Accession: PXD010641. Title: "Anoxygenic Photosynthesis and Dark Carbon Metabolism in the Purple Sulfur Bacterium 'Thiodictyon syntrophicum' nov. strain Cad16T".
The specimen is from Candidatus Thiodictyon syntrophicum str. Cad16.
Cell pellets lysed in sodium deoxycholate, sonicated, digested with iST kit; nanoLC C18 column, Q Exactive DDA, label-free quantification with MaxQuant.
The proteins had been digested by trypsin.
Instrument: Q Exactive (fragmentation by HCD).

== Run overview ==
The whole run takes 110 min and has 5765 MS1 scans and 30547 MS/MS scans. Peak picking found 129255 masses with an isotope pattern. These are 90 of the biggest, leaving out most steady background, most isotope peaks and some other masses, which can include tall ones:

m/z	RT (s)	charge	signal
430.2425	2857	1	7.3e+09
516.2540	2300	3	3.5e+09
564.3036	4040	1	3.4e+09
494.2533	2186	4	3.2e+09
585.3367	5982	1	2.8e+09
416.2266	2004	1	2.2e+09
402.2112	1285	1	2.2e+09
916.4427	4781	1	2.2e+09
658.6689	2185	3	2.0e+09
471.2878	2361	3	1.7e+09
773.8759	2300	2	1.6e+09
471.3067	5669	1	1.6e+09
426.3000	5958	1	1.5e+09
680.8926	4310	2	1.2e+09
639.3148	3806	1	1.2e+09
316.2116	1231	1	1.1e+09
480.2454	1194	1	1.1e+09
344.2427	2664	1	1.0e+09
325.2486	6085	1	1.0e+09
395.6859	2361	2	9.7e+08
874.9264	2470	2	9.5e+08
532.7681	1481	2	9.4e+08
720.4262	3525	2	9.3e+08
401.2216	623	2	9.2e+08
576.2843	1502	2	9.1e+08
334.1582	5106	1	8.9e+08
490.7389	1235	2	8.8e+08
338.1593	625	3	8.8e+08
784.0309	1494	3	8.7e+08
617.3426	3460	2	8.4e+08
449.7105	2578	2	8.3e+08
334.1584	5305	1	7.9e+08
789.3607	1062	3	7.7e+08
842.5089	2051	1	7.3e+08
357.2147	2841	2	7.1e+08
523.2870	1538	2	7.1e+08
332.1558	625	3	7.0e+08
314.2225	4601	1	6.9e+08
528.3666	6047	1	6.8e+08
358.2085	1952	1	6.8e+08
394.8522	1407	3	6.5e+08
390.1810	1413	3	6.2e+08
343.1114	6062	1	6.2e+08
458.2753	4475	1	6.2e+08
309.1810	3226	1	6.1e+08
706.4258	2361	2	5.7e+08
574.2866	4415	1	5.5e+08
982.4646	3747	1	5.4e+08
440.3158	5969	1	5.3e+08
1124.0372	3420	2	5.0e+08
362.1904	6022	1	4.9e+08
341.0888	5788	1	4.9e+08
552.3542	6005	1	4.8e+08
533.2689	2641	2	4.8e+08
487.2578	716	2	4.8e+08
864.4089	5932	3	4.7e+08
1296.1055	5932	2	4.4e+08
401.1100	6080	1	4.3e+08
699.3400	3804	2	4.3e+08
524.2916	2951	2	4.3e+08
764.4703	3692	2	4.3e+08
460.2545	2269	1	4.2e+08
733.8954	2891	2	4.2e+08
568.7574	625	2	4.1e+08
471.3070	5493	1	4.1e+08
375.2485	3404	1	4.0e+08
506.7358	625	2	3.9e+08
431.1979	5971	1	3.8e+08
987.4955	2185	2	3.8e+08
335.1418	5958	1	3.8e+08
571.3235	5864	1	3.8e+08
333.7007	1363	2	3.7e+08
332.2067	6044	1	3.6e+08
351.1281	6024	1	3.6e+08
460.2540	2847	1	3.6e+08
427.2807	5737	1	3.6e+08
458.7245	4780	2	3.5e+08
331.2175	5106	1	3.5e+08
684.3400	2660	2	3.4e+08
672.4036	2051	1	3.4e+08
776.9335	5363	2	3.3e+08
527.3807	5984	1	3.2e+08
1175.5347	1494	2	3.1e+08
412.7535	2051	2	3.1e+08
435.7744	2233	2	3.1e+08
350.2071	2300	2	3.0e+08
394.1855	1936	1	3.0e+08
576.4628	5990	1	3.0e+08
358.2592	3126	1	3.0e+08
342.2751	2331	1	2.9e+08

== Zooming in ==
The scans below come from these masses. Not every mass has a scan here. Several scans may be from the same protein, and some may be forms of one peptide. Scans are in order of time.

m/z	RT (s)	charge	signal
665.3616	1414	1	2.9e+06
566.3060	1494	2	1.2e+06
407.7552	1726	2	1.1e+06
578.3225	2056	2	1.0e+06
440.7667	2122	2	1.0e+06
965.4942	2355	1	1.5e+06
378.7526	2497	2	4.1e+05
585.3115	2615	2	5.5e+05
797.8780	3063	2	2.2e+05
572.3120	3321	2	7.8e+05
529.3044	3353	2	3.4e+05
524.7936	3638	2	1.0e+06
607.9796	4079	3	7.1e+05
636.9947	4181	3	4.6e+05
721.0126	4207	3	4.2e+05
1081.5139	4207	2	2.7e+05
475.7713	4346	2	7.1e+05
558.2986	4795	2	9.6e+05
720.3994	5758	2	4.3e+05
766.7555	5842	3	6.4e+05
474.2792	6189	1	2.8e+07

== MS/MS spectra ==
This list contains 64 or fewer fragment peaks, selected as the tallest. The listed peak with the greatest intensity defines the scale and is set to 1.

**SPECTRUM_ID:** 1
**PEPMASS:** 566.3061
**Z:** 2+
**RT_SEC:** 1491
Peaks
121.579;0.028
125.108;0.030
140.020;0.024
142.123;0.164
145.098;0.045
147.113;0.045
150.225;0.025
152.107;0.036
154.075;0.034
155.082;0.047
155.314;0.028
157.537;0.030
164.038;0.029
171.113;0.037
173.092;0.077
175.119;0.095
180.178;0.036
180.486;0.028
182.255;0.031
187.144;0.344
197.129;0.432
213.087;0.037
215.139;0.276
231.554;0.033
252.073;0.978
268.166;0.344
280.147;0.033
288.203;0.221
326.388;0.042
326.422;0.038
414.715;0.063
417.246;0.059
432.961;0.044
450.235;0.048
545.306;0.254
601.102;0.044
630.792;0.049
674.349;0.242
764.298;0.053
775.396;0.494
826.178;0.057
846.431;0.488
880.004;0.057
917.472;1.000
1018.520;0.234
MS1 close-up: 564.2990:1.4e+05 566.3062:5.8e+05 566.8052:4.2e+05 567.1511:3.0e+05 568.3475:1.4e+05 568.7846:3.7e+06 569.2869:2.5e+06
Interpreted peaks:
145.098  internal-TA-CO
155.082  internal-TA-H2O
173.092  internal-TA
175.119  y1
187.144  a2
197.129  b2-H2O
215.139  b2
268.166  b3-H2O
288.203  y2
414.715  y7-H2O^2
417.246  y3
450.235  y8-H2O^2
545.306  y4
674.349  y5
775.396  y6
846.431  y7
917.472  y8
1018.520  y9
Peptide: LTAATEQEIR
Reliability: 0.99
Protein: Carbamoyl phosphate synthase large chain (carB, A0A2K8UCS8, Candidatus Thiodictyon)

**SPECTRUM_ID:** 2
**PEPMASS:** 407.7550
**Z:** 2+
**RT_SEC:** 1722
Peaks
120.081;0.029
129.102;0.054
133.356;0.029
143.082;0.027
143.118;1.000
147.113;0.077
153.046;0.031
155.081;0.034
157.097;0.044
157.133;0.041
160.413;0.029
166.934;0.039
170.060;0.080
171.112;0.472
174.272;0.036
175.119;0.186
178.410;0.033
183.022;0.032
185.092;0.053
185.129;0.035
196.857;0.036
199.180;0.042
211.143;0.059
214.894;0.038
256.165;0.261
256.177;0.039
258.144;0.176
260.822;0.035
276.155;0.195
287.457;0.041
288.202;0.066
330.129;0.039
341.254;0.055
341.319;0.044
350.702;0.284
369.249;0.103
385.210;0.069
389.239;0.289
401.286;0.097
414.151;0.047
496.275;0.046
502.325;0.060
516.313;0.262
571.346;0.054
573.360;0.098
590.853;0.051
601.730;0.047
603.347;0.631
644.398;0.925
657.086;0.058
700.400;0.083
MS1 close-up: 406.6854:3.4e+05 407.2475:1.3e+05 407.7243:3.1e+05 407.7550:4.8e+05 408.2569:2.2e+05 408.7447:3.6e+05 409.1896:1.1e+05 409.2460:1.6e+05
Interpreted peaks:
129.102  y1-H2O
143.082  internal-AA
143.118  a2
147.113  y1
157.133  internal-AI-CO
171.112  b2
185.129  internal-AI
256.165  internal-AAI
258.144  y2-H2O
276.155  y2
369.249  internal-AAII
389.239  y3
502.325  y4
573.360  y5
644.398  y6
Peptide: AVAAIIEK
Reliability: 0.99
Protein: Carbamoyl phosphate synthase large chain (carB, A0A2K8UCS8, Candidatus Thiodictyon)

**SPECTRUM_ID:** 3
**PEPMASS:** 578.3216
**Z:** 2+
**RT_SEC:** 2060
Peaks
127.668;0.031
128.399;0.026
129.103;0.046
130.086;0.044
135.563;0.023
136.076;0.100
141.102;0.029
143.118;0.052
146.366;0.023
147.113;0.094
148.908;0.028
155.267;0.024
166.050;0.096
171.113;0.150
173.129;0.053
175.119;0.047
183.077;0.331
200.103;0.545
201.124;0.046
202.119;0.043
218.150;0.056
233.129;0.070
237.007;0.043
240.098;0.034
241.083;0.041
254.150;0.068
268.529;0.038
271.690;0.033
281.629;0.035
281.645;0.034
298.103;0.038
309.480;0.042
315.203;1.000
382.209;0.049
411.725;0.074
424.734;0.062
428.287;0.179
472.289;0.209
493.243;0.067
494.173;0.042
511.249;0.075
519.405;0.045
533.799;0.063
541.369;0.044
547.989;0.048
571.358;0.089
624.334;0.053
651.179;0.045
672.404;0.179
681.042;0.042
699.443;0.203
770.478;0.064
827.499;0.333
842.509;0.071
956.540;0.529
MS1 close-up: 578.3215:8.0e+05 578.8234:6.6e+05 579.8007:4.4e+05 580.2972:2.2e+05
Interpreted peaks:
129.103  y1-H2O
130.086  y1-NH3
147.113  y1
183.077  b2-NH3
200.103  b2
201.124  y2-NH3
218.150  y2
315.203  y3
428.287  y4
533.799  y11-H2O^2
541.369  y5
699.443  y7
770.478  y8
827.499  y9
956.540  y10
Peptide: AQEGAGTLLPAK
Reliability: 0.99
Protein: Carbamoyl phosphate synthase large chain (carB, A0A2K8UCS8, Candidatus Thiodictyon)

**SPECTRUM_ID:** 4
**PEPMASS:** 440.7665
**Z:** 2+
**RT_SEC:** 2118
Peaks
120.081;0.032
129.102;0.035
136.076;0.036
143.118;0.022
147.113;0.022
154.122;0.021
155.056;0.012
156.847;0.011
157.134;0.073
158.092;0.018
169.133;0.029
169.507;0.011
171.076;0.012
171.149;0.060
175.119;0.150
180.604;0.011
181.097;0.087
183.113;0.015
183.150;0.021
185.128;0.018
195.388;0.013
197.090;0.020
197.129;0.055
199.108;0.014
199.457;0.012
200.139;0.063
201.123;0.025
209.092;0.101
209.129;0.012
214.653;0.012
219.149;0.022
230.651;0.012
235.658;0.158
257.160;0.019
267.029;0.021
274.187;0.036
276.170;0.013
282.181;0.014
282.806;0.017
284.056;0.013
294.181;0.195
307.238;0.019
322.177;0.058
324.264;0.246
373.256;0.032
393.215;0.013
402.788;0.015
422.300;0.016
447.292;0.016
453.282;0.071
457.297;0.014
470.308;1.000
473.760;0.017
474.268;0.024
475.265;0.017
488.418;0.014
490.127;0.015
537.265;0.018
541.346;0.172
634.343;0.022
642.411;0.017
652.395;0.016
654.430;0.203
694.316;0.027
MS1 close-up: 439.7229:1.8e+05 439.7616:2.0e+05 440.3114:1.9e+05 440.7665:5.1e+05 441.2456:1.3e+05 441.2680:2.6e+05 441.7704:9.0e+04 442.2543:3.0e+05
Interpreted peaks:
157.134  internal-LA-CO
158.092  y1-NH3
169.133  internal-PV-CO
175.119  y1
185.128  internal-LA
197.129  internal-PV
199.108  a2
209.092  b2-H2O
235.658  y4^2
257.160  y2-NH3
274.187  y2
282.181  internal-PLA
322.177  b3-H2O
373.256  y3
393.215  b4-H2O
453.282  y4-NH3
470.308  y4
541.346  y5
654.430  y6
Peptide: EPLAPVVR
Reliability: 0.99
Protein: ABC transporter substrate-binding protein (THSYN_09255, A0A2K8UGQ1, Candidatus Thiodictyon)

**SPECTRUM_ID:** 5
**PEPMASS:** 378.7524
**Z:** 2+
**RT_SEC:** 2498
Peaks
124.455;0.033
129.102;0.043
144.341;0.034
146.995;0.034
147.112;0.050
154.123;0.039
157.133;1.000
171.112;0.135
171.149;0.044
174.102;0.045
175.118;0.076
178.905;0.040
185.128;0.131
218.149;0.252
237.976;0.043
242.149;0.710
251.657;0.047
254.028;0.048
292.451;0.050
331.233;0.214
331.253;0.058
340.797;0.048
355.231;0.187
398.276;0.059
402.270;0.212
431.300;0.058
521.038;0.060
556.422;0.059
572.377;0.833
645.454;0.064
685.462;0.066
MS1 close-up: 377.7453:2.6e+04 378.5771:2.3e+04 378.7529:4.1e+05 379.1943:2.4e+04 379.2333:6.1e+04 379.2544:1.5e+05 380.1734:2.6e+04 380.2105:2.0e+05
Interpreted peaks:
129.102  y1-H2O
147.112  y1
157.133  a2
171.112  internal-IG
185.128  b2
218.149  y2
242.149  b3
331.233  y3
355.231  b4
402.270  y4
572.377  y6
685.462  y7
Peptide: AIGLALAK
Reliability: 0.98
Protein: Carbamoyl phosphate synthase large chain (carB, A0A2K8UCS8, Candidatus Thiodictyon)

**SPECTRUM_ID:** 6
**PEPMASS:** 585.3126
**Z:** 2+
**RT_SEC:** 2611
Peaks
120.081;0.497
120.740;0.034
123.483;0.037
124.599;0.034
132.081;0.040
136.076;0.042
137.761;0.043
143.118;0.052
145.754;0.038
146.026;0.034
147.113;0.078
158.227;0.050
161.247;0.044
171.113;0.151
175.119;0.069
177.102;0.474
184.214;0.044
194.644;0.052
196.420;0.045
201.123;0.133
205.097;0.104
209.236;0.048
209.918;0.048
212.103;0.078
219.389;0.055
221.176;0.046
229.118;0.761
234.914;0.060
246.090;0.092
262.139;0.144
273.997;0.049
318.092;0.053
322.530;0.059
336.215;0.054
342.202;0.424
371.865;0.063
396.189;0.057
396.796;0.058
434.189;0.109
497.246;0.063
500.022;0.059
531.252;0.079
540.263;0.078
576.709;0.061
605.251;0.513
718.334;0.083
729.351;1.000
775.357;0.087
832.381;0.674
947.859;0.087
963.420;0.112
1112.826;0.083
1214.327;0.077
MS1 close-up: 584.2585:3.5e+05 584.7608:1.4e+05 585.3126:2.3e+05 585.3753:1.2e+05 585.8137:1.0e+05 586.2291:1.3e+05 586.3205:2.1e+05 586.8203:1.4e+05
Interpreted peaks:
175.119  y1
201.123  a2
229.118  b2
342.202  b3
531.252  y5
729.351  y7
Peptide: VELVPTPSGDR
Reliability: 0.65
Protein: ABC transporter substrate-binding protein (THSYN_09255, A0A2K8UGQ1, Candidatus Thiodictyon), if the peptide is right
Probable co-eluting peptide: GFMGGLGGGGDDK, charge 2, m/z 584.26; its peaks: y1 147.113, b2 205.097, y2 262.139, y4 434.189, y7 605.251, y8 718.334, y9 775.357, y10 832.381, y11 963.420

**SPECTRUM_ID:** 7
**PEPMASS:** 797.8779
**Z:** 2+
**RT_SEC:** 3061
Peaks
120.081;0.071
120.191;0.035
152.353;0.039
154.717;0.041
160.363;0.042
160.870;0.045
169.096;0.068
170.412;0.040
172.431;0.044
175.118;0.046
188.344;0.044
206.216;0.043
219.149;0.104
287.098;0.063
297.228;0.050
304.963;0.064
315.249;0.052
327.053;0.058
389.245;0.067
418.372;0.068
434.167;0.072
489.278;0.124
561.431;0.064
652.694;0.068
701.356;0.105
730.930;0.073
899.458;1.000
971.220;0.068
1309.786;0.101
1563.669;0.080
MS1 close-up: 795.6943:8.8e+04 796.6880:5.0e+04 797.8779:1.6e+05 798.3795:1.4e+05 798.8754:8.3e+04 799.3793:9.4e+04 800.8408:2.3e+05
Interpreted peaks:
120.081  imm F
175.118  y1
219.149  a2
287.098  internal-GND
434.167  internal-FGND
489.278  y5
701.356  y7
899.458  y9
Peptide: VFGNDYPTPDGTGVR
Reliability: 0.90
Protein: UDP-glucose 4-epimerase (THSYN_18385, A0A2K8UCD3, Candidatus Thiodictyon)

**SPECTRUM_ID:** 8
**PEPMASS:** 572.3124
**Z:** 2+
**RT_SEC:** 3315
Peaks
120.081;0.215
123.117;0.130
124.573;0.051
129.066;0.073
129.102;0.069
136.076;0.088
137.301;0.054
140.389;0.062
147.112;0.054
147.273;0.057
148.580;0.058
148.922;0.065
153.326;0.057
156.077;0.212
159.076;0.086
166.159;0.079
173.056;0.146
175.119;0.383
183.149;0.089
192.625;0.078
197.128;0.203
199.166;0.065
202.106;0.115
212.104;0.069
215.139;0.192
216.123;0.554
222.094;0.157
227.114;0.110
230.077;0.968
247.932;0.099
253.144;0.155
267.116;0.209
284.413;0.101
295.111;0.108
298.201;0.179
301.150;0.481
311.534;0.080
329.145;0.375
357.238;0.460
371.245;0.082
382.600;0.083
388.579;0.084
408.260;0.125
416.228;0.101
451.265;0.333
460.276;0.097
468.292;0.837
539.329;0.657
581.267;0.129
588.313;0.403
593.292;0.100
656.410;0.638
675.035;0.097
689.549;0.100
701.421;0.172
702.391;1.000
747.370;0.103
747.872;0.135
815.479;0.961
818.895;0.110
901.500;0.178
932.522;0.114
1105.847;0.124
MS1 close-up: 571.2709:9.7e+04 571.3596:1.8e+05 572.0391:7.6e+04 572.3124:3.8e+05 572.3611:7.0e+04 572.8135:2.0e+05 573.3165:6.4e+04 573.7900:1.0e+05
Interpreted peaks:
136.076  imm Y
173.056  b2
175.119  y1
197.128  internal-PV
230.077  b3
301.150  a4
329.145  b4
451.265  y4-NH3
468.292  y4
539.329  y5
702.391  y6
815.479  y7
Peptide: DGGVLYAPPVR
Reliability: 0.99
Protein: ABC transporter substrate-binding protein (THSYN_09255, A0A2K8UGQ1, Candidatus Thiodictyon)

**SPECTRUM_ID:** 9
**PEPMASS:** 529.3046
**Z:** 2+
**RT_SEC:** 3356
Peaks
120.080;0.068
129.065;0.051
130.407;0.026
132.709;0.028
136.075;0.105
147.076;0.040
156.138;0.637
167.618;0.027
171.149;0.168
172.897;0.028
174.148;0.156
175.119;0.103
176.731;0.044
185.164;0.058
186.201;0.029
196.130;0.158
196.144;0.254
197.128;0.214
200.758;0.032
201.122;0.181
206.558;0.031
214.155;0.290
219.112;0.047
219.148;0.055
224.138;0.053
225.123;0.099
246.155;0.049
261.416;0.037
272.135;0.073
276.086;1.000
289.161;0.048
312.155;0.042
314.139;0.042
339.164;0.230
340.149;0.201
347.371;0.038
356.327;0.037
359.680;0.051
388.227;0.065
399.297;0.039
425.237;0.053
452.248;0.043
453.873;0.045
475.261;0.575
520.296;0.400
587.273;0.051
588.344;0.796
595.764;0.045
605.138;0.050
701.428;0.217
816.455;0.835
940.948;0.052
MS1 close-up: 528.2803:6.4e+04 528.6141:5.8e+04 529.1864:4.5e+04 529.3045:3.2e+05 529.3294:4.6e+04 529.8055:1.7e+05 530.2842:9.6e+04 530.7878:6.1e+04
Interpreted peaks:
175.119  y1
201.122  internal-LS
214.155  a2
224.138  b2-H2O
225.123  b2-NH3
272.135  y2-NH3
289.161  y2
339.164  b3-H2O
340.149  b3-NH3
388.227  y3
452.248  b4-H2O
475.261  y4
520.296  parent-H2O^2
588.344  y5
701.428  y6
816.455  y7
Peptide: QLDILSVNR
Reliability: 0.99
Protein: Carbamoyl phosphate synthase large chain (carB, A0A2K8UCS8, Candidatus Thiodictyon)

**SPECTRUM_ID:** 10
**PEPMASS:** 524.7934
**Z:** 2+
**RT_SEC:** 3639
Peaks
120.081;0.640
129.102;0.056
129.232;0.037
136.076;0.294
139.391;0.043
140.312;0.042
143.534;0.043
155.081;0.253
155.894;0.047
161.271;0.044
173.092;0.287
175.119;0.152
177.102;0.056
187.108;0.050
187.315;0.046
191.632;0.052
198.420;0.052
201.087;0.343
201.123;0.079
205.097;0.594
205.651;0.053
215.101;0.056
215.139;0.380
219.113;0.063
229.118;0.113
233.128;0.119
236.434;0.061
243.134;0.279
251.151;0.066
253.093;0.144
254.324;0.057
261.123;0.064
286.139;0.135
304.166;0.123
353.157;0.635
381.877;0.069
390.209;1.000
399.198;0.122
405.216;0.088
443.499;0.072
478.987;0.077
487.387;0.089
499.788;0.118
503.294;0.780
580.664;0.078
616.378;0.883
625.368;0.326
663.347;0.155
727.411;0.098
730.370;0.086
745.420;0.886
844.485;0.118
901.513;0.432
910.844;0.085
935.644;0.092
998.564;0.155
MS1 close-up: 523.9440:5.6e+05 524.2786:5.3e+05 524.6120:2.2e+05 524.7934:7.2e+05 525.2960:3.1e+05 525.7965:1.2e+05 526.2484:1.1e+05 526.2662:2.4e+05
Interpreted peaks:
120.081  imm F
175.119  y1
177.102  a2
201.123  internal-VE-CO
205.097  b2
215.139  internal-EL-CO
229.118  internal-VE
243.134  internal-EL
286.139  internal-GVE
304.166  b3
390.209  y4
503.294  y5
616.378  y6
727.411  y7-H2O
745.420  y7
844.485  y8
901.513  y9
Peptide: FGVELIGASR
Reliability: 0.99
Protein: Carbamoyl phosphate synthase large chain (carB, A0A2K8UCS8, Candidatus Thiodictyon)

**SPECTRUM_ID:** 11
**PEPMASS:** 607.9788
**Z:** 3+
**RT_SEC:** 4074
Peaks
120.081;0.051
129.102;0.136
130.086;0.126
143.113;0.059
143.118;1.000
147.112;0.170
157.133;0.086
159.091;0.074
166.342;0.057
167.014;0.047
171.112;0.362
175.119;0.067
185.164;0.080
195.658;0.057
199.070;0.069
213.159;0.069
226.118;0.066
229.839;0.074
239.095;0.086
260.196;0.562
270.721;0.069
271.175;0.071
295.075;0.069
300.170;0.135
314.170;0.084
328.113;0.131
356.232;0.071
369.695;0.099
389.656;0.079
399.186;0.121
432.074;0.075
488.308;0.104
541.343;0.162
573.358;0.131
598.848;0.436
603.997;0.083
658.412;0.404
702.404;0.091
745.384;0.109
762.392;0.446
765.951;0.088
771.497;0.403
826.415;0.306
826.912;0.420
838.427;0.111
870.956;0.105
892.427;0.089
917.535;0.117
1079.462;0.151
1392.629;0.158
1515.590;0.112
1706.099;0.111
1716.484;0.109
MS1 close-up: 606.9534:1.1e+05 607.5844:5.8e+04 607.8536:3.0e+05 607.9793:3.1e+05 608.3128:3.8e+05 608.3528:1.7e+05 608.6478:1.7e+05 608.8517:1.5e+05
Interpreted peaks:
129.102  y1-H2O
130.086  y1-NH3
143.118  a2
147.112  y1
171.112  b2
260.196  y2
314.170  internal-VVD
573.358  y5
702.404  y6
826.415  y14^2
826.912  y14^2+i
838.427  b15^2
892.427  b8
Peptide: GLETDRYGLDEVVDLK
Reliability: 0.90
Protein: Carbamoyl phosphate synthase large chain (carB, A0A2K8UCS8, Candidatus Thiodictyon)

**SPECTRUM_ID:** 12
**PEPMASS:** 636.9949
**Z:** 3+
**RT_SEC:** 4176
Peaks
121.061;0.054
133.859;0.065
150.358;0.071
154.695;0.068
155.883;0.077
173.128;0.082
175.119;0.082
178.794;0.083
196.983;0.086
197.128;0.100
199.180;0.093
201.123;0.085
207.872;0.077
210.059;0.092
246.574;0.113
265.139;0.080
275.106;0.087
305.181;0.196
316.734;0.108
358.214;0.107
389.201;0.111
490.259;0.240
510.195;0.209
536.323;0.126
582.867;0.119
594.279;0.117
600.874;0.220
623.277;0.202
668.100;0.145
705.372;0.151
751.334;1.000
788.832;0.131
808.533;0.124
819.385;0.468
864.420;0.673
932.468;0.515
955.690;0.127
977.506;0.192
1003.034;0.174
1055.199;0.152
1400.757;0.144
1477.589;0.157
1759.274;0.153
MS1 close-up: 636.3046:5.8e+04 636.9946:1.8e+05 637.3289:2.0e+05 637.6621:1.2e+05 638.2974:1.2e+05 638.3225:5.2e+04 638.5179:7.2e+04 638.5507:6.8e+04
Interpreted peaks:
305.181  y3
490.259  y5
510.195  b5
623.277  b6
751.334  b7
819.385  y8
864.420  b8
932.468  y9
977.506  b9
Peptide: AHADDIQLLLDVDGQTGK
Reliability: 0.90
Protein: ABC transporter substrate-binding protein (THSYN_09255, A0A2K8UGQ1, Candidatus Thiodictyon)

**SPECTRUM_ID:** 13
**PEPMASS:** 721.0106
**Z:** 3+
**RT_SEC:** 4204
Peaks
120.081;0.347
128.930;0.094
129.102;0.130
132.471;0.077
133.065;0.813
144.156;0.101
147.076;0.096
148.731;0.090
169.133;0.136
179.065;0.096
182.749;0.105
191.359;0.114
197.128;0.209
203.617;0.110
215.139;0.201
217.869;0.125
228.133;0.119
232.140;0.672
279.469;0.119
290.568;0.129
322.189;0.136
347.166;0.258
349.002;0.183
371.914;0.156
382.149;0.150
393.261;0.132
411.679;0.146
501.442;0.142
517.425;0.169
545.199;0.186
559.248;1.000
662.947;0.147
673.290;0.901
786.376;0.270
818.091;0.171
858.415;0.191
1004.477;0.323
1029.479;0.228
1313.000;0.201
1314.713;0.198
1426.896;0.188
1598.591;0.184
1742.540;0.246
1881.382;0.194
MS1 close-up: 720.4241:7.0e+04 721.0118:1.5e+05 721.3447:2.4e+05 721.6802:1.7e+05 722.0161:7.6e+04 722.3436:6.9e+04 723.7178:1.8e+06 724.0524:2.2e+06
Interpreted peaks:
120.081  imm F
215.139  a2
228.133  internal-VQ
232.140  y2
347.166  y3
559.248  y5
673.290  y6
786.376  y7
1004.477  y9
1029.479  b11
Peptide: EIGVDTGGSNVQFAINPDDGR
Reliability: 0.90
Protein: Carbamoyl phosphate synthase large chain (carB, A0A2K8UCS8, Candidatus Thiodictyon)

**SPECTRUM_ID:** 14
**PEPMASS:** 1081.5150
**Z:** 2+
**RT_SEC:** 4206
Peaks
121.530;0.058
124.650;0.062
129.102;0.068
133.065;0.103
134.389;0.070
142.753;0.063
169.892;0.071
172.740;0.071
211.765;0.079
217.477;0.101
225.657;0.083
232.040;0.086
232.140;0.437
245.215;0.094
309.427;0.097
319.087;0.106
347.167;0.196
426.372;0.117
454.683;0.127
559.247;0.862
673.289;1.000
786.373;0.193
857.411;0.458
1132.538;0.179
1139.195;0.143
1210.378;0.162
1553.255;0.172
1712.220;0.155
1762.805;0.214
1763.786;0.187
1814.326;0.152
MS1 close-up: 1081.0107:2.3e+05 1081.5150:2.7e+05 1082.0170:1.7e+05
Interpreted peaks:
232.140  y2
347.167  y3
559.247  y5
673.289  y6
786.373  y7
857.411  y8
1132.538  y10
1762.805  y17
Peptide: EIGVDTGGSNVQFAINPDDGR isolated at M+1
Reliability: 0.90
Protein: Carbamoyl phosphate synthase large chain (carB, A0A2K8UCS8, Candidatus Thiodictyon)

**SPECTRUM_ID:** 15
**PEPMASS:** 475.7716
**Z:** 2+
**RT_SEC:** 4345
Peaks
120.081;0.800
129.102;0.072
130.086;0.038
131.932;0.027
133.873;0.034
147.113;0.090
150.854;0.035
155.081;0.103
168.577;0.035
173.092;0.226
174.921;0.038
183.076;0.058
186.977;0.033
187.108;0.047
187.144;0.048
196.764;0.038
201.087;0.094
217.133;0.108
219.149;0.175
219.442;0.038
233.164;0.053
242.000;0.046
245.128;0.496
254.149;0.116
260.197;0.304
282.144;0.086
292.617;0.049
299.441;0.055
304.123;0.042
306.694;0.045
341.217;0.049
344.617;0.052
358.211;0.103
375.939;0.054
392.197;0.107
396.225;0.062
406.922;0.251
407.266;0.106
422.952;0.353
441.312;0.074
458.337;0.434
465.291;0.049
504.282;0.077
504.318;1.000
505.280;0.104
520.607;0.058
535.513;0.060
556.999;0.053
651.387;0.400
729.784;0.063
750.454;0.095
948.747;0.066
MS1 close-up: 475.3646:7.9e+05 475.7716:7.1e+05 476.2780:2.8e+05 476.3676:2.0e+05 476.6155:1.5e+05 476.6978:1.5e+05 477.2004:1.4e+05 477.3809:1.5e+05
Interpreted peaks:
120.081  imm F
129.102  y1-H2O
130.086  y1-NH3
147.113  y1
173.092  a2
183.076  b2-H2O
201.087  b2
217.133  internal-FP-CO
245.128  internal-FP
260.197  y2
282.144  b3-H2O
358.211  internal-PFI
392.197  internal-FPF
407.266  y3
504.318  y4
505.280  internal-FPFI
651.387  y5
750.454  y6
Peptide: EAVFPFIK
Reliability: 0.99
Protein: Carbamoyl phosphate synthase large chain (carB, A0A2K8UCS8, Candidatus Thiodictyon)

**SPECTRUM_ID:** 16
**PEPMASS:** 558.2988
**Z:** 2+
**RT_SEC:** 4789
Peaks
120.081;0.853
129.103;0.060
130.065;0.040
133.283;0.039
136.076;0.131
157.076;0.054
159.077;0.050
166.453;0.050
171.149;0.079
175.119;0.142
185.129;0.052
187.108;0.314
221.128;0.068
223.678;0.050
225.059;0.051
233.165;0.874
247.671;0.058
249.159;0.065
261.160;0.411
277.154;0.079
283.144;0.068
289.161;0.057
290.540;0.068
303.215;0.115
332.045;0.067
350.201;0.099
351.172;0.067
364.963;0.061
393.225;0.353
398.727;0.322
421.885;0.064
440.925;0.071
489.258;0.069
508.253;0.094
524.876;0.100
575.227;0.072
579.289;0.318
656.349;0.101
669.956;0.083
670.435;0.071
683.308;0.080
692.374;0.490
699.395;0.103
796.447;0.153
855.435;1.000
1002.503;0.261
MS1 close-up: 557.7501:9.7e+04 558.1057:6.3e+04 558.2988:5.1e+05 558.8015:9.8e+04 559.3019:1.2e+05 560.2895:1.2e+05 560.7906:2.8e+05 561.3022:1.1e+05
Interpreted peaks:
120.081  imm F
136.076  imm Y
175.119  y1
185.129  internal-LA
233.165  a2
249.159  internal-YL-CO
261.160  b2
277.154  internal-YL
393.225  y3
508.253  y4
579.289  y5
692.374  y6
855.435  y7
1002.503  y8
Peptide: IFYLADAFR
Reliability: 0.99
Protein: Carbamoyl phosphate synthase large chain (carB, A0A2K8UCS8, Candidatus Thiodictyon)

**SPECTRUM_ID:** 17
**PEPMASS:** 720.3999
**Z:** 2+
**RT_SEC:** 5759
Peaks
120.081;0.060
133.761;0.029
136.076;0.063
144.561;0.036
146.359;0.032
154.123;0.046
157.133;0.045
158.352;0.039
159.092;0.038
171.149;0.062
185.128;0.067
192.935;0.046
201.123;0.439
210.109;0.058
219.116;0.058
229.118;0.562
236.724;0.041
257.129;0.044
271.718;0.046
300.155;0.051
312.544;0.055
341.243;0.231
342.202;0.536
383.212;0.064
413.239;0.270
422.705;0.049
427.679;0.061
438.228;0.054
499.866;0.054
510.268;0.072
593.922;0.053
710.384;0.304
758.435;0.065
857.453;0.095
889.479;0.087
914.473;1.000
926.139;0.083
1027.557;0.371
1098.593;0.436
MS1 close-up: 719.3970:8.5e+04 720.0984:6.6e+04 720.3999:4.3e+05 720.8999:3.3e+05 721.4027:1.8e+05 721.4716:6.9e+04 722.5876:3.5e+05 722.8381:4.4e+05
Interpreted peaks:
120.081  imm F
136.076  imm Y
157.133  internal-LA-CO
185.128  internal-LA
201.123  a2
229.118  b2
342.202  b3
413.239  b4
510.268  y4
710.384  y6
857.453  y7
914.473  y8
1027.557  y9
1098.593  y10
Peptide: DLLALGFSLYATR
Reliability: 0.99
Protein: Carbamoyl phosphate synthase large chain (carB, A0A2K8UCS8, Candidatus Thiodictyon)

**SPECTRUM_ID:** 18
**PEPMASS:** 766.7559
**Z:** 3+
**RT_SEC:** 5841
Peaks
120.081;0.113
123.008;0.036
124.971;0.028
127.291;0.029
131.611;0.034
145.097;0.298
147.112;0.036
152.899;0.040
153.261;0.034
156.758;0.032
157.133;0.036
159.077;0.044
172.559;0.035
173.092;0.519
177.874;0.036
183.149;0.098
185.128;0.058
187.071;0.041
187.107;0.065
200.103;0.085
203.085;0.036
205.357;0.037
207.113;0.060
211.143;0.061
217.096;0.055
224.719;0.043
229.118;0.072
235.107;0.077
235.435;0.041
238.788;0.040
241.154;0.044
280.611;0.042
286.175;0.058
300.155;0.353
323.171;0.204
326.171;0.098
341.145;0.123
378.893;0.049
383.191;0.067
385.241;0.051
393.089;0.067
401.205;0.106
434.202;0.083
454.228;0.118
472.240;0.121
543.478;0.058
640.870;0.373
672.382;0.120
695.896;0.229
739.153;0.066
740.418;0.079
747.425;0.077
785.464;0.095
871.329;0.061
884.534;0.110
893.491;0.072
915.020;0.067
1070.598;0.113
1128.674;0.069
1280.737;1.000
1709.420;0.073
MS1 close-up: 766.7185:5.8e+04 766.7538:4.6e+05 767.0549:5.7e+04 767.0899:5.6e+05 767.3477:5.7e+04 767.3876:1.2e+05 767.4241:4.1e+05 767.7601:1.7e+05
Interpreted peaks:
120.081  imm F
145.097  a2
147.112  y1
157.133  internal-AL-CO
159.077  internal-SA
173.092  b2
183.149  internal-PI-CO
185.128  internal-AL
187.071  internal-DA
200.103  internal-AQ
207.113  internal-FS-CO
211.143  internal-PI
217.096  internal-FS-H2O
229.118  internal-LD
235.107  internal-FS
286.175  b3
300.155  internal-ALD
326.171  internal-PID
383.191  b4-H2O
401.205  b4
434.202  internal-FSAQ
454.228  b5-H2O
472.240  b5
640.870  y12^2
672.382  y6
695.896  y13-H2O^2
740.418  y14^2
785.464  y7
884.534  y8
1070.598  y10
1280.737  y12
Peptide: TALDAIFSAQPIDAVIHFAGLK
Reliability: 0.99
Protein: UDP-glucose 4-epimerase (THSYN_18385, A0A2K8UCD3, Candidatus Thiodictyon)

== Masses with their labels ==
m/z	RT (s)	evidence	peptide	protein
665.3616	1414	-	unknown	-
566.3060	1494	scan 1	LTAATEQEIR	carB
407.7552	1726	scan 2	AVAAIIEK	carB
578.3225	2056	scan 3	AQEGAGTLLPAK	carB
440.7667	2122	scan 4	EPLAPVVR	ABC transporter substrate-binding protein (A0A2K8UGQ1)
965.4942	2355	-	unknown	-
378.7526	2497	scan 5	AIGLALAK	carB
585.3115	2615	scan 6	VELVPTPSGDR (uncertain)	ABC transporter substrate-binding protein (A0A2K8UGQ1), if the peptide is right
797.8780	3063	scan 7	VFGNDYPTPDGTGVR	UDP-glucose 4-epimerase (A0A2K8UCD3)
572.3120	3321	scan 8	DGGVLYAPPVR	ABC transporter substrate-binding protein (A0A2K8UGQ1)
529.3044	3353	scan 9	QLDILSVNR	carB
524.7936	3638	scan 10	FGVELIGASR	carB
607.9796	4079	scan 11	GLETDRYGLDEVVDLK	carB
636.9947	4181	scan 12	AHADDIQLLLDVDGQTGK	ABC transporter substrate-binding protein (A0A2K8UGQ1)
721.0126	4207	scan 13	EIGVDTGGSNVQFAINPDDGR	carB
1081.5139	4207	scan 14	EIGVDTGGSNVQFAINPDDGR isolated at M+1	carB
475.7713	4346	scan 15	EAVFPFIK	carB
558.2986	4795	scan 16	IFYLADAFR	carB
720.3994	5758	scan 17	DLLALGFSLYATR	carB
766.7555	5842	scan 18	TALDAIFSAQPIDAVIHFAGLK	UDP-glucose 4-epimerase (A0A2K8UCD3)
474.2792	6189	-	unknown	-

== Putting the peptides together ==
- Scans 1, 2, 3, 5, 9, 10, 11, 13, 14, 15, 16 and 17: 11 peptides of Carbamoyl phosphate synthase large chain (carB, A0A2K8UCS8, Candidatus Thiodictyon). These scans cover residues 73-80, 111-120, 274-294, 401-416, 436-444, 505-514, 855-862, 891-898, 930-941, 962-974 and 1055-1063 of its 1068 residues.
- Scans 4, 8 and 12: 3 peptides of ABC transporter substrate-binding protein (THSYN_09255, A0A2K8UGQ1, Candidatus Thiodictyon). These scans cover residues 225-232, 269-286 and 331-341 of its 341 residues. Scan 6 may belong here too.
- Scans 7 and 18: 2 peptides of UDP-glucose 4-epimerase (THSYN_18385, A0A2K8UCD3, Candidatus Thiodictyon). These scans cover residues 63-84 and 216-230 of its 336 residues.